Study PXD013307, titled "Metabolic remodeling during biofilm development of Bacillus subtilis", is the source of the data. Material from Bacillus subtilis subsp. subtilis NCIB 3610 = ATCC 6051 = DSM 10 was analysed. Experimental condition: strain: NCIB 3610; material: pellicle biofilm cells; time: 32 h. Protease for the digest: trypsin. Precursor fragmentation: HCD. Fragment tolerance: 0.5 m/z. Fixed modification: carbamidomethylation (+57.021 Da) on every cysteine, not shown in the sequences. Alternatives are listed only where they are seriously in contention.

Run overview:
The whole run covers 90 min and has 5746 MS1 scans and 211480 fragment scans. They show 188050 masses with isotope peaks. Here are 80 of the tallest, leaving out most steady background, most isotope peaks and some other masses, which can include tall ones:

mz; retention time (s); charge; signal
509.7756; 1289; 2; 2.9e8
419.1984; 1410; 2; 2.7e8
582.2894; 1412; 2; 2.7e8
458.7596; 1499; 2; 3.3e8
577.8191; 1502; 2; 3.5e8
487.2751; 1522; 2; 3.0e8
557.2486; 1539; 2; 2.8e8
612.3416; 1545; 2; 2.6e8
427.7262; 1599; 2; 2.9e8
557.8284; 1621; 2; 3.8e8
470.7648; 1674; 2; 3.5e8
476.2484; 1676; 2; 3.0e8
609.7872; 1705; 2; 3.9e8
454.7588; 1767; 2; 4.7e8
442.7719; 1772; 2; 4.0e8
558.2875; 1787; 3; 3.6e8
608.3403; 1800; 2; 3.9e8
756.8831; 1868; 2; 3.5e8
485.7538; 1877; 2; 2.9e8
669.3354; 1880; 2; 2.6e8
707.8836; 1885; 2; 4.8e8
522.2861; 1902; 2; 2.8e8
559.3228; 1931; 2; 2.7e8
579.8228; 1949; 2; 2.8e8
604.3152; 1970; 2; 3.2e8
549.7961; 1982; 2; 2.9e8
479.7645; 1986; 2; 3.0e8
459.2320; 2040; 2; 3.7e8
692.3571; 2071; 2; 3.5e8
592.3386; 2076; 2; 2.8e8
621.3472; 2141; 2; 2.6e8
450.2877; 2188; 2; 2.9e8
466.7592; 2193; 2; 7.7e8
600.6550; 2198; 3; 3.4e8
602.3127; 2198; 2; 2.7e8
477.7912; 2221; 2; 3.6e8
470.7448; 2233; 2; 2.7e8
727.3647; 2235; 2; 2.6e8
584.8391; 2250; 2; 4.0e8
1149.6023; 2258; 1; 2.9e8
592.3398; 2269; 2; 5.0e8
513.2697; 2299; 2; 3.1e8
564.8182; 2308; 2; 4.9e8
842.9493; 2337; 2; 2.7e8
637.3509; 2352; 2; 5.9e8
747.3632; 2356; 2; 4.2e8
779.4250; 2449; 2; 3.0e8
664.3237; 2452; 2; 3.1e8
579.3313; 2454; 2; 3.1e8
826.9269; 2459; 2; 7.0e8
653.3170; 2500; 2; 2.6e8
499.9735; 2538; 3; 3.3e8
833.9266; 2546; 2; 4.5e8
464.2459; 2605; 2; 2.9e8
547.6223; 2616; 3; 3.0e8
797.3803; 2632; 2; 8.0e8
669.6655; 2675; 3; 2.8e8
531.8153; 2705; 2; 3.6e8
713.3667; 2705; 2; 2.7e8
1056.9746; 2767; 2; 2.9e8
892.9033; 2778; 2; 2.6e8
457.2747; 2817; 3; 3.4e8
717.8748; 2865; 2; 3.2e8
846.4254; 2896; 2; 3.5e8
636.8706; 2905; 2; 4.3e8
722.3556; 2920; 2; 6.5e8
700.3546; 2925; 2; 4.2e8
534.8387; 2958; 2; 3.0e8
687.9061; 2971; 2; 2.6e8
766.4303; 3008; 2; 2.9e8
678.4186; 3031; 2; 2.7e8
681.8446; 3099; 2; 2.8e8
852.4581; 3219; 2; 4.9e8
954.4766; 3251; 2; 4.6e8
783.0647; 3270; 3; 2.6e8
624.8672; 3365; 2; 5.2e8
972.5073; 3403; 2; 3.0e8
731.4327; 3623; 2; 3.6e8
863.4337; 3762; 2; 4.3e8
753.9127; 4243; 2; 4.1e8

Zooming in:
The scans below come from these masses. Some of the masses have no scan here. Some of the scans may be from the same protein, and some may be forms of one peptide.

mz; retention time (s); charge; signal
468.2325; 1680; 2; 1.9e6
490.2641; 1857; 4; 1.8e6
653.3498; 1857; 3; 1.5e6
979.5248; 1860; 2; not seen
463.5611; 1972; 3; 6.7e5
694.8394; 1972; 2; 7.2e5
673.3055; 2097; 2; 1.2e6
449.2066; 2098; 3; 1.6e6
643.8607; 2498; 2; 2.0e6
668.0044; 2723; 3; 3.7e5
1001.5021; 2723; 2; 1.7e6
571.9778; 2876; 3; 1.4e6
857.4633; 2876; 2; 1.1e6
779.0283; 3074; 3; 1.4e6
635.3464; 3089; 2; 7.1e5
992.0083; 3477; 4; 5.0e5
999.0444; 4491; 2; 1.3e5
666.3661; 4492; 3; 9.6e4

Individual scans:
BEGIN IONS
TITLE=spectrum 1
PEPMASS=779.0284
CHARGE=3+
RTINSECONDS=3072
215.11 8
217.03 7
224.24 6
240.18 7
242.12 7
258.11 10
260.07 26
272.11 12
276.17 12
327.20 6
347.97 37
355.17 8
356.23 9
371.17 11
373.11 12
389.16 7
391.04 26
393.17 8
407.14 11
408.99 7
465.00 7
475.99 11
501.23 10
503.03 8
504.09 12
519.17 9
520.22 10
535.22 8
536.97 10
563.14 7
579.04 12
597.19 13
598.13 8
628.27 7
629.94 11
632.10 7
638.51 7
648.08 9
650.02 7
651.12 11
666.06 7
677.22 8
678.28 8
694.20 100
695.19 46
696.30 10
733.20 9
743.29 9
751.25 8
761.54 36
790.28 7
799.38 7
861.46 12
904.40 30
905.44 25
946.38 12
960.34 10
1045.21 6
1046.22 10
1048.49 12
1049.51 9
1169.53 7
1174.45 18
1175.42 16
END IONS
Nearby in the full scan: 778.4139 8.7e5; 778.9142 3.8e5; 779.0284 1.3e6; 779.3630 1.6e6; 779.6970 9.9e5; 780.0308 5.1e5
Identified fragments: 347.97 y6++; 393.17 y3; 519.17 a6; 597.19 y5; 677.22 y6-NH3; 694.20 y6; 695.19 y6 isotope; 790.28 y7-NH3; 799.38 b8; 904.40 y8; 946.38 b9; 1048.49 y10; 1049.51 y10 isotope; 1174.45 b11; 1175.42 b11 isotope
Candidate sequences:
1) AGTSDDDHFVEIGSPIPGFSMR (fairly confident, 90%)

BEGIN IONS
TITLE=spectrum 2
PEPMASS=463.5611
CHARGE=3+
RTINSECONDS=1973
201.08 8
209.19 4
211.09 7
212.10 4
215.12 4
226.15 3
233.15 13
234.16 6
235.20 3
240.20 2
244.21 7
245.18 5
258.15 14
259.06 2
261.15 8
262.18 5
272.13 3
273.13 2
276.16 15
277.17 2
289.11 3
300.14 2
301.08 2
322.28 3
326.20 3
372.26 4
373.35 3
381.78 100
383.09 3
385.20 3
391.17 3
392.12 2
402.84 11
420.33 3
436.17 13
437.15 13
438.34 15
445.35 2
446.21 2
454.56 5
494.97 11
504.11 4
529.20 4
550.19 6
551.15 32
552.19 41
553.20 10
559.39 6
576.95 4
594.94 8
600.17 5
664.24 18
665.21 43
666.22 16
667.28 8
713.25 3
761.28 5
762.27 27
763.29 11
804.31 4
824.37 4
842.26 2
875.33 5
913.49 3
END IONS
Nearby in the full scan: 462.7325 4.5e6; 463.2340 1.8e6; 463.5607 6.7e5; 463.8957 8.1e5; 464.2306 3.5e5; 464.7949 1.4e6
Identified fragments: 201.08 b2; 258.15 y2-H2O; 272.13 b3; 276.16 y2; 391.17 y3; 402.84 y6++; 438.34 y7++; 494.97 y8++; 559.39 y9++; 594.94 y10++; 804.31 y6; 875.33 y7
Candidate sequences:
1) EAAEIAHYLDEK (confident, 99%)

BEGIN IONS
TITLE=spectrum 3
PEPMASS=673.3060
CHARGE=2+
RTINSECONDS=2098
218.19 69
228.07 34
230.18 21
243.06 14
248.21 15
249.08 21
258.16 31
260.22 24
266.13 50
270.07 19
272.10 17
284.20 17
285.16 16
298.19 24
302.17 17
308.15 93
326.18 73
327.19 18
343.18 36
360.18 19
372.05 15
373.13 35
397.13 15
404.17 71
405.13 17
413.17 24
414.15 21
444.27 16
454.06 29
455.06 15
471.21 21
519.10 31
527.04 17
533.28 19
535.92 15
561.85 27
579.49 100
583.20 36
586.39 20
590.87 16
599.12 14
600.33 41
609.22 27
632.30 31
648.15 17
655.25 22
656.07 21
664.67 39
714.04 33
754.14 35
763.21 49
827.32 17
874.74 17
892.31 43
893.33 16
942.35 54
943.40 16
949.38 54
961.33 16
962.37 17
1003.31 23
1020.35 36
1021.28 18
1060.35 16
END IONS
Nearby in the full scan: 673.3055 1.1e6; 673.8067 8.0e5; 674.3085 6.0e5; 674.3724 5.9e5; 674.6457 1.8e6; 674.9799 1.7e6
Identified fragments: 218.19 y2; 298.19 a3; 326.18 b3; 404.17 y3; 405.13 y3 isotope; 454.06 b4; 519.10 y4; 579.49 y9++; 583.20 b5; 600.33 b10++; 632.30 y5; 714.04 b6; 763.21 y6; 827.32 b7; 892.31 y7; 893.33 y7 isotope; 942.35 b8; 943.40 b8 isotope; 1020.35 y8; 1021.28 y8 isotope
Candidate sequences:
1) GMHQEMLDWAK (confident, 99%)

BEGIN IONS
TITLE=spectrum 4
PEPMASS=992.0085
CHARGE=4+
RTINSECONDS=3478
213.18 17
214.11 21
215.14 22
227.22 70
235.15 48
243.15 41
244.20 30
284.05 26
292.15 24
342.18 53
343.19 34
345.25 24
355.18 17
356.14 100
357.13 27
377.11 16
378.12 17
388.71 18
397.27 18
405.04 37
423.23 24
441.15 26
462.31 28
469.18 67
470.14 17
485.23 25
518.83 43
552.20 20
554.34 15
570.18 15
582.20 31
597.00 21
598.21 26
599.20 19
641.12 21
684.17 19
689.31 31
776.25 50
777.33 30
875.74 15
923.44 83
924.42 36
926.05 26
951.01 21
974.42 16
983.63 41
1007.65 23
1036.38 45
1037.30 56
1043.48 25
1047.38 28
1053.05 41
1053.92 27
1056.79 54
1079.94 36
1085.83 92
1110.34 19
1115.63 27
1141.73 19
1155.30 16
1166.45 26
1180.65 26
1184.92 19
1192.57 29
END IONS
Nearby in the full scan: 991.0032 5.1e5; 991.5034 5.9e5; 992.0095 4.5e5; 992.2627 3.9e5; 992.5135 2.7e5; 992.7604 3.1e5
Identified fragments: 227.22 b2; 345.25 y5++; 356.14 b3; 357.13 b3 isotope; 388.71 y6++; 423.23 y3; 462.31 y7++; 469.18 b4; 470.14 b4 isotope; 518.83 y8++; 552.20 y4; 554.34 a5; 582.20 b5; 597.00 y10++; 689.31 y5; 776.25 y6; 777.33 y6 isotope; 923.44 y7; 924.42 y7 isotope; 1036.38 y8; 1053.05 y29+++; 1115.63 b10; 1184.92 b22++; 1192.57 y10
Candidate sequences:
1) ILELLEPHGLPADAIRPAWGMSETSSGVIFSHEFTR isolated at M+1 (fairly confident, 90%)

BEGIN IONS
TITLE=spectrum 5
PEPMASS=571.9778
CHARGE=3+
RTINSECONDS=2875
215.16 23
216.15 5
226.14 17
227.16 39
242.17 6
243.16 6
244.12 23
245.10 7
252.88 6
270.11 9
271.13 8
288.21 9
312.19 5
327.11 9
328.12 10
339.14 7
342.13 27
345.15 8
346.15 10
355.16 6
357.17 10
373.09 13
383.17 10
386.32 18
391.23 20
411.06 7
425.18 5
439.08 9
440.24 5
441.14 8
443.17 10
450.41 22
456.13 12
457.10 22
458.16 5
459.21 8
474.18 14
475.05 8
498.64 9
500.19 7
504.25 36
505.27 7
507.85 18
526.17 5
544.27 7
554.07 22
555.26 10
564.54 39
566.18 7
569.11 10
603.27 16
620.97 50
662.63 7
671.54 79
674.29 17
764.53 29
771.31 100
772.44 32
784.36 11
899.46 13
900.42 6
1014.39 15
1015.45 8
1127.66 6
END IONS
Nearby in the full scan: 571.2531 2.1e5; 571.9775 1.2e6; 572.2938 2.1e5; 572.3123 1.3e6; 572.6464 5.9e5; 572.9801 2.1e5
Identified fragments: 345.15 a3; 355.16 b3-H2O; 373.09 b3; 386.32 y7++; 391.23 y3; 450.41 y8++; 456.13 b4-H2O; 474.18 b4; 504.25 y4; 505.27 y4 isotope; 507.85 y9++; 564.54 y10++; 569.11 b5-H2O; 603.27 y5; 620.97 y11++; 671.54 y12++; 674.29 y6; 764.53 y13++; 771.31 y7; 772.44 y7 isotope; 899.46 y8; 900.42 y8 isotope; 1014.39 y9; 1015.45 y9 isotope; 1127.66 y10
Candidate sequences:
1) DAWTLLDKPAVITDR (confident, 99%)

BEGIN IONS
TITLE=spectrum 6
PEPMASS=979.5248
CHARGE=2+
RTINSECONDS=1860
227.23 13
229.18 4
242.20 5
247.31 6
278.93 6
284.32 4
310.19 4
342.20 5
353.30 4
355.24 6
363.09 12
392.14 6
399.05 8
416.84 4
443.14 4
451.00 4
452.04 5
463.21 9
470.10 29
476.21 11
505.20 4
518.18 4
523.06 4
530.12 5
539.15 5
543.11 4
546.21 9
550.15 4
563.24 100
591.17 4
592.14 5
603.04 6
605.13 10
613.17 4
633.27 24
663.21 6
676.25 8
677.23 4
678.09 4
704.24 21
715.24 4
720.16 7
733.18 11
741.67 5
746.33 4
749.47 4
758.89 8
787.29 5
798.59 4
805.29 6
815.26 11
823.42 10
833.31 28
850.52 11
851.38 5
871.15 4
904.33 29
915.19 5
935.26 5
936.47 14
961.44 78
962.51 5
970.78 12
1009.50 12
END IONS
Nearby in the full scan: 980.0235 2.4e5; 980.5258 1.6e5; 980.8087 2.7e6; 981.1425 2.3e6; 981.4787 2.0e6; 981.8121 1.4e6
Identified fragments: 227.23 b2; 310.19 b3-H2O; 363.09 y3; 476.21 y4; 505.20 y9++; 758.89 y14++; 823.42 y7; 970.78 parent-H2O++; 1009.50 y9
Candidate sequences:
1) ILTNPSVSHGEPLHISEK (fairly confident, 90%)

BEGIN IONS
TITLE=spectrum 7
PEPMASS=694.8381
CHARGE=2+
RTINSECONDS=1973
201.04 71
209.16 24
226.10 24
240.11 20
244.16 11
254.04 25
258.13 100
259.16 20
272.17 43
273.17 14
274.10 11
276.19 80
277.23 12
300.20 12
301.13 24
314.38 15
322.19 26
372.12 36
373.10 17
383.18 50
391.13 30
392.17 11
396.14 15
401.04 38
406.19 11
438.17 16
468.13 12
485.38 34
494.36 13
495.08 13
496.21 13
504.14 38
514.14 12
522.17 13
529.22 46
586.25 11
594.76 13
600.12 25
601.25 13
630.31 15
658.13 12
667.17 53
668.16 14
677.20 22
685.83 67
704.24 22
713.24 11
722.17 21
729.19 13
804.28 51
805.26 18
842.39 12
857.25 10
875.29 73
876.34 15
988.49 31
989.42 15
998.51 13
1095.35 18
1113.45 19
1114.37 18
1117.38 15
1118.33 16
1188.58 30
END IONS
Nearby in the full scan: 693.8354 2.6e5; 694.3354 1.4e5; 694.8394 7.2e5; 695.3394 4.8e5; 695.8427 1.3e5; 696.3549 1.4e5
Same neutral mass as scan 2, at another charge and at about the same time. The peaks in common include scan 2's b2, b3, y2, y3, y6, y7, y7++ and y10++.
Identified fragments: 201.04 b2; 244.16 a3; 254.04 b3-H2O; 272.17 b3; 276.19 y2; 383.18 b4-H2O; 391.13 y3; 392.17 y3 isotope; 401.04 b4; 438.17 y7++; 496.21 b5-H2O; 504.14 y4; 514.14 b5; 594.76 y10++; 630.31 y11++; 667.17 y5; 668.16 y5 isotope; 685.83 parent-H2O++; 704.24 b7-H2O; 722.17 b7; 804.28 y6; 805.26 y6 isotope; 875.29 y7; 876.34 y7 isotope; 988.49 y8; 989.42 y8 isotope; 998.51 b9; 1095.35 b10-H2O; 1113.45 b10; 1117.38 y9; 1188.58 y10
Candidate sequences:
1) EAAEIAHYLDEK (confident, 99%)

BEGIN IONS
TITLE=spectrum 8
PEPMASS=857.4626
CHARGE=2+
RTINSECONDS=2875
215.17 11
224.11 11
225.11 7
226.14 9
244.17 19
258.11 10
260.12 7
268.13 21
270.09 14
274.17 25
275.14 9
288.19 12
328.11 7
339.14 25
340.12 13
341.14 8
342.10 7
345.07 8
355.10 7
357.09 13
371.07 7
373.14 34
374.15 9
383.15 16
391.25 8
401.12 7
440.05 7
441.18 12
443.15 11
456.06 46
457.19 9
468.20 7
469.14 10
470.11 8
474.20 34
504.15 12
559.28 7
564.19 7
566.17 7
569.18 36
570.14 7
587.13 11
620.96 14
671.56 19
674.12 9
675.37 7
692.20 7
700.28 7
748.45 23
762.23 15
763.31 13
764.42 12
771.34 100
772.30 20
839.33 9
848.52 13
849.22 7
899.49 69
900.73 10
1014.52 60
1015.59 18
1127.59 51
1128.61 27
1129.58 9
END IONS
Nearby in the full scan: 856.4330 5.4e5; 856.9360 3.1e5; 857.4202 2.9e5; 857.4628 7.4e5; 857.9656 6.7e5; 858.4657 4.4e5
The same neutral mass as scan 5, at another charge and at about the same time. Recurring here: that scan's y4, y7, y8, y9, y10, y10++, y11++ and y12++.
Identified fragments: 345.07 a3; 355.10 b3-H2O; 373.14 b3; 391.25 y3; 456.06 b4-H2O; 457.19 b4-H2O isotope; 474.20 b4; 504.15 y4; 559.28 a5; 564.19 y10++; 569.18 b5-H2O; 570.14 b5-H2O isotope; 587.13 b5; 620.96 y11++; 671.56 y12++; 700.28 b6; 771.34 y7; 772.30 y7 isotope; 848.52 parent-H2O++; 899.49 y8; 1014.52 y9; 1015.59 y9 isotope; 1127.59 y10; 1128.61 y10 isotope
Candidate sequences:
1) DAWTLLDKPAVITDR (confident, 99%)

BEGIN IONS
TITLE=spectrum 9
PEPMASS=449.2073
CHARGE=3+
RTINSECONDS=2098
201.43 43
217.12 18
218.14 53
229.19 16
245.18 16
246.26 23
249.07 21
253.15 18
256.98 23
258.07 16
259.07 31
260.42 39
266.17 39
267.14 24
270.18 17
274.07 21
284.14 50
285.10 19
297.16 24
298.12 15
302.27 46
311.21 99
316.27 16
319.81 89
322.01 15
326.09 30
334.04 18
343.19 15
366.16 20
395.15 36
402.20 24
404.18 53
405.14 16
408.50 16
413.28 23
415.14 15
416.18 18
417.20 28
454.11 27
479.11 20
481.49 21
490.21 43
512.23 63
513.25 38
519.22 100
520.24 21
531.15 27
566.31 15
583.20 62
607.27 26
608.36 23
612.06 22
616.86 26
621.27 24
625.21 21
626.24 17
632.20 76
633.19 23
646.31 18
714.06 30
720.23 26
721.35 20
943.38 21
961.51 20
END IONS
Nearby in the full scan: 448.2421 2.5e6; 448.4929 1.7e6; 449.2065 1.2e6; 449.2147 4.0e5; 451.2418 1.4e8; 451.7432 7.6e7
Same neutral mass as scan 3, at another charge and at about the same time. Shared peaks include that scan's b3, b4, b5, y2, y3, y4 and y5.
Identified fragments: 218.14 y2; 326.09 b3; 404.18 y3; 405.14 y3 isotope; 454.11 b4; 519.22 y4; 520.24 y4 isotope; 583.20 b5; 632.20 y5; 633.19 y5 isotope
Candidate sequences:
1) GMHQEMLDWAK (confident, 99%)

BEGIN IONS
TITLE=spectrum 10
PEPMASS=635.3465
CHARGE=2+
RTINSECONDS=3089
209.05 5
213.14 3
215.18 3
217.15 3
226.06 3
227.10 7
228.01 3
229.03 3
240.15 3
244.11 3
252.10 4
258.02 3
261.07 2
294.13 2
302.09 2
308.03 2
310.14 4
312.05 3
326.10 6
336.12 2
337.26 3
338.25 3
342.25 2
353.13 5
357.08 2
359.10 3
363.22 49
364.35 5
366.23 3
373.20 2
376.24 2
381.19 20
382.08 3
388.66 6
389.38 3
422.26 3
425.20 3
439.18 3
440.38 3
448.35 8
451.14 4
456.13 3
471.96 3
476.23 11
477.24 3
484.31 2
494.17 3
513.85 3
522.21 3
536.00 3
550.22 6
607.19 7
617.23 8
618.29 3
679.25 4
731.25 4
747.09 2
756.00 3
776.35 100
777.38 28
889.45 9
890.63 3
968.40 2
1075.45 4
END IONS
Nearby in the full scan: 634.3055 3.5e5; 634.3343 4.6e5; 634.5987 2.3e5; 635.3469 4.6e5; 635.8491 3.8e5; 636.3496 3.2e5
Identified fragments: 209.05 b2; 252.10 a3; 338.25 y2; 353.13 a4; 363.22 b4-H2O; 364.35 b4-H2O isotope; 381.19 b4; 382.08 b4 isotope; 451.14 y3; 476.23 b5-H2O; 494.17 b5; 550.22 y4; 679.25 y5; 776.35 y6; 777.38 y6 isotope; 889.45 y7; 890.63 y7 isotope
Candidate sequences:
1) [-17.0265]-QPATIPEVLYR (confident, 99%)

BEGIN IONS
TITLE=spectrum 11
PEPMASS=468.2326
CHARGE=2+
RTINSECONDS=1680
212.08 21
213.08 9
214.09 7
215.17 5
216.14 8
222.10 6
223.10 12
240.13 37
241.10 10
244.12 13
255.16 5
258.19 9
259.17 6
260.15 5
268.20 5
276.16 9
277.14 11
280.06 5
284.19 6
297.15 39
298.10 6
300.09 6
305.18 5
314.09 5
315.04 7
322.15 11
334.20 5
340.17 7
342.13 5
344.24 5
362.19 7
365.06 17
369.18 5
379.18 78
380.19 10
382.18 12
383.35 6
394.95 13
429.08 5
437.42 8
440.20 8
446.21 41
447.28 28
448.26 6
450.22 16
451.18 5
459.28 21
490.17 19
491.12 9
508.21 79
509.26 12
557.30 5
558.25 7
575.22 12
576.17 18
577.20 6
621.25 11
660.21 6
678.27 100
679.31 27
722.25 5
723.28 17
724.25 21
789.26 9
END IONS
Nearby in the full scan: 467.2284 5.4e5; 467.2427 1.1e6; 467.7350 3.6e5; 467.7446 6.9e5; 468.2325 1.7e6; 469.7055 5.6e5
Identified fragments: 240.13 b2-H2O; 258.19 b2; 297.15 b3-H2O; 305.18 y2-NH3; 315.04 b3; 322.15 y2; 362.19 y3-NH3; 379.18 y3; 380.19 y3 isotope; 459.28 parent-H2O++; 490.17 y4-H2O; 491.12 y4-H2O isotope; 508.21 y4; 509.26 y4 isotope; 557.30 b5; 621.25 y5; 660.21 y6-H2O; 678.27 y6; 679.31 y6 isotope
Candidate sequences:
1) EQGLEGFR (confident, 99%)

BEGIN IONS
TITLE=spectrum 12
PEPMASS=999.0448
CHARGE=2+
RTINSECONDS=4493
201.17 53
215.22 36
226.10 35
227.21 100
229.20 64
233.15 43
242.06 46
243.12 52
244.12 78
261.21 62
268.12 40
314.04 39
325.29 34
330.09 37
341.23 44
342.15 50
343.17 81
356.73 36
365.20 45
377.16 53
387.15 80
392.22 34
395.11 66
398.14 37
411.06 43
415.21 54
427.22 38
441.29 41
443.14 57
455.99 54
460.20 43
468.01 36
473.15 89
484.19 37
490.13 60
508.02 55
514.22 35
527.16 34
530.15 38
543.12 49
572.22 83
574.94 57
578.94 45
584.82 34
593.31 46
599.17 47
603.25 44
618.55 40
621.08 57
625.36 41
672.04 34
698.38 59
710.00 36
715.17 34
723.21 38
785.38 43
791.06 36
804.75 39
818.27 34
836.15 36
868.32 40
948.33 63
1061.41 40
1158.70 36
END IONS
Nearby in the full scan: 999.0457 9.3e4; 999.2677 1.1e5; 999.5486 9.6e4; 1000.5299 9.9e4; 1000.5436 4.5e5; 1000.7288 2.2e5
Identified fragments: 227.21 b2; 242.06 y2-H2O; 387.15 b3; 473.15 y4; 572.22 y5; 621.08 b5; 785.38 y7; 948.33 y8; 1061.41 y9
Candidate sequences:
1) IICSFISDIYNVVNVLK (confident, 99%)

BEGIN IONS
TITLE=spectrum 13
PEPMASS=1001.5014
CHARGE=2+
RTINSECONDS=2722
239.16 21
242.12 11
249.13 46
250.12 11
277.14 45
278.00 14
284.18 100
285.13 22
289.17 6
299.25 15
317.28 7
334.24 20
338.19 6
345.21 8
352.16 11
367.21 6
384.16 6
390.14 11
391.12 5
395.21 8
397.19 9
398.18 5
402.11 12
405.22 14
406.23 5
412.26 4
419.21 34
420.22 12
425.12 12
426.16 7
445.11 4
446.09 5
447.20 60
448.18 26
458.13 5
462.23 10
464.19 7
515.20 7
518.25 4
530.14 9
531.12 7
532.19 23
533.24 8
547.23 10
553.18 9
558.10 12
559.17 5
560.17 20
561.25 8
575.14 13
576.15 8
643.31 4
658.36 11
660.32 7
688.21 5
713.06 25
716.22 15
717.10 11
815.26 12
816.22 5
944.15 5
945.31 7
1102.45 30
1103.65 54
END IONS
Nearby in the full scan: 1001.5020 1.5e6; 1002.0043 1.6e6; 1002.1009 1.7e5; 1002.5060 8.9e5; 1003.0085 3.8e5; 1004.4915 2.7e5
Identified fragments: 284.18 b3; 338.19 y2; 419.21 a4; 425.12 y3; 447.20 b4; 532.19 a5; 553.18 y4; 560.17 b5; 561.25 b5 isotope; 660.32 a6; 688.21 b6; 716.22 y5; 815.26 y6; 816.22 y6 isotope; 1102.45 y9
Candidate sequences:
1) GIIYLQPDGTEVYQSYR (confident, 99%)

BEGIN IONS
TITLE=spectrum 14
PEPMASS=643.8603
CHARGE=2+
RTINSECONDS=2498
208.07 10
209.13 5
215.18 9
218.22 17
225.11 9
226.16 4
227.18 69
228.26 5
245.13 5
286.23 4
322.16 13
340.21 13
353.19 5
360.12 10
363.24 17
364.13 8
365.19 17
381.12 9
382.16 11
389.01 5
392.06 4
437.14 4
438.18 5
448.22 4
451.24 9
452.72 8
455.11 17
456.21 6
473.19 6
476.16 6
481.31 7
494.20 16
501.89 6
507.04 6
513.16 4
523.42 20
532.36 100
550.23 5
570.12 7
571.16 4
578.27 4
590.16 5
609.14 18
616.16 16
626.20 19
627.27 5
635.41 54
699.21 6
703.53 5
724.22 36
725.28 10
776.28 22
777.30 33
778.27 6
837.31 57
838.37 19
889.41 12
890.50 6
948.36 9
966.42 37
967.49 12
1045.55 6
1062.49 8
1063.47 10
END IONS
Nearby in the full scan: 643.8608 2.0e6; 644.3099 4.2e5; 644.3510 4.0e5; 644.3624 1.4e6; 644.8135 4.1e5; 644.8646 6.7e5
Compared with scan 10, the neutral mass is about 17.03 Da heavier. Recurring here: scan 10's y3, y4, y6 and y7.
Identified fragments: 208.07 b2-H2O; 340.21 y5++; 381.12 b4-NH3; 451.24 y3; 494.20 b5-NH3; 532.36 y4-H2O; 550.23 y4; 776.28 y6; 889.41 y7; 890.50 y7 isotope
Candidate sequences:
1) QPATIPEVLYR (fairly confident, 90%)

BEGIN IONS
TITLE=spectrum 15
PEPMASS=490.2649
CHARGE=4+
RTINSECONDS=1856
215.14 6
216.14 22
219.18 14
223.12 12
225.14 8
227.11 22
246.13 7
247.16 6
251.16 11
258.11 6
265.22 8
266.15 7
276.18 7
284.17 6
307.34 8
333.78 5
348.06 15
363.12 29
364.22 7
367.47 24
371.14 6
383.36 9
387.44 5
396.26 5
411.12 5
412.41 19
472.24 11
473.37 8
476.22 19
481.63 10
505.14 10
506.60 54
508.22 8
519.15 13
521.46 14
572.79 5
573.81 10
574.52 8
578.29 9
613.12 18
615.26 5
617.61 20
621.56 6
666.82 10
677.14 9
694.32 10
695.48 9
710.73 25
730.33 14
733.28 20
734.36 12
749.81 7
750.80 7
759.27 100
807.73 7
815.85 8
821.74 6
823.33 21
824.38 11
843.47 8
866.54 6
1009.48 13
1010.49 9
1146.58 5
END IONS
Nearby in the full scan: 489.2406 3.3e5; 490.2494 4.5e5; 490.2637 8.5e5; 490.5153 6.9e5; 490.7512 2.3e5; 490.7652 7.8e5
The same neutral mass as scan 6, in a different charge state and at about the same time. Recurring here: that scan's b2, y3, y4, y7, y9, y9++ and y14++.
Identified fragments: 227.11 b2; 258.11 y2-H2O; 276.18 y2; 307.34 y5++; 363.12 y3; 364.22 y3 isotope; 412.41 y7++; 476.22 y4; 505.14 y9++; 506.60 y14+++; 573.81 y10++; 617.61 y11++; 666.82 y12++; 710.73 y13++; 733.28 b14-NH3++ or b14-H2O++; 749.81 y14-H2O++; 759.27 y14++; 815.85 y15++; 823.33 y7; 824.38 y7 isotope; 866.54 y16++; 1009.48 y9; 1010.49 y9 isotope; 1146.58 y10
Candidate sequences:
1) ILTNPSVSHGEPLHISEK (confident, 99%)

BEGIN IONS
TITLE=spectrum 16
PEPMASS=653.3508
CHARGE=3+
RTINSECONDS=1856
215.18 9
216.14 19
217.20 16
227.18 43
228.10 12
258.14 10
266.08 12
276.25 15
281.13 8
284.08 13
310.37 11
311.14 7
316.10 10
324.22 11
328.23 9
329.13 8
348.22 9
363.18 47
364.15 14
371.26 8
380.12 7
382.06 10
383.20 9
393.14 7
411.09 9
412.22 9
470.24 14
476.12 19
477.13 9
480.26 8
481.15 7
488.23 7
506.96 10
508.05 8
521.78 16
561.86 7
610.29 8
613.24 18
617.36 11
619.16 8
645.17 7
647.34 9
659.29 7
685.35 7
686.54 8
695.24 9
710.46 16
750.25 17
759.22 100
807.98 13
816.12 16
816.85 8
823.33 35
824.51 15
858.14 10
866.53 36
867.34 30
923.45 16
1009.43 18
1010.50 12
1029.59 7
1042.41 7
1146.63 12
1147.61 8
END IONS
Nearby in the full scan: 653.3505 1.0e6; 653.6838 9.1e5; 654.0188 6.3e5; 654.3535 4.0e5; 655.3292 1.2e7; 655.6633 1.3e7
The same neutral mass as scan 15, at another charge and at about the same time. The peaks in common include scan 15's y4, y7, y9, y10, y13++, y14++, y15++ and y16++.
Identified fragments: 227.18 b2; 258.14 y2-H2O; 276.25 y2; 328.23 b3; 363.18 y3; 364.15 y3 isotope; 476.12 y4; 561.86 b16+++; 613.24 y5; 647.34 parent-H2O+++; 710.46 y13++; 759.22 y14++; 816.12 y15++; 823.33 y7; 824.51 y7 isotope; 866.53 y16++; 923.45 y17++; 1009.43 y9; 1010.50 y9 isotope; 1146.63 y10; 1147.61 y10 isotope
Candidate sequences:
1) ILTNPSVSHGEPLHISEK (confident, 99%)

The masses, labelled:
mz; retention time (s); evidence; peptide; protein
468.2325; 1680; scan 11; EQGLEGFR; pksJ
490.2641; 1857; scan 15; ILTNPSVSHGEPLHISEK; pksJ
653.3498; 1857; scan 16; ILTNPSVSHGEPLHISEK; pksJ
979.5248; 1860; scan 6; ILTNPSVSHGEPLHISEK; pksJ
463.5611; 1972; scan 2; EAAEIAHYLDEK; ywaC
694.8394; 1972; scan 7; EAAEIAHYLDEK; ywaC
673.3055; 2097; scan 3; GMHQEMLDWAK; pksJ
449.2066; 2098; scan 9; GMHQEMLDWAK; pksJ
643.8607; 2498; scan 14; QPATIPEVLYR; pksJ
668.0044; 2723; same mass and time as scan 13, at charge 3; GIIYLQPDGTEVYQSYR; pksJ
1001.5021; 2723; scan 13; GIIYLQPDGTEVYQSYR; pksJ
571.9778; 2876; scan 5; DAWTLLDKPAVITDR; pksJ
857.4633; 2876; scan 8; DAWTLLDKPAVITDR; pksJ
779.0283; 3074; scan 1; AGTSDDDHFVEIGSPIPGFSMR; pksJ
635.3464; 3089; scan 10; [-17.0265]-QPATIPEVLYR; pksJ
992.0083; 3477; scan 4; ILELLEPHGLPADAIRPAWGMSETSSGVIFSHEFTR isolated at M+1; pksJ
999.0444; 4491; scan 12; IICSFISDIYNVVNVLK; ywaC
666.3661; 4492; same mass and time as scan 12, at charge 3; IICSFISDIYNVVNVLK; ywaC

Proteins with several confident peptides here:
- Scans 1, 3, 4, 5, 6, 8, 9, 10, 11, 13, 14, 15 and 16: 8 peptides of Polyketide synthase PksJ (pksJ, P40806). These scans cover residues 9-37, 47-63, 132-165 and 329-386 of its 5043 residues.
- Scans 2, 7 and 12: 2 peptides of GTP pyrophosphokinase YwaC (ywaC, P39583). These scans cover residues 93-109 and 190-201 of its 210 residues.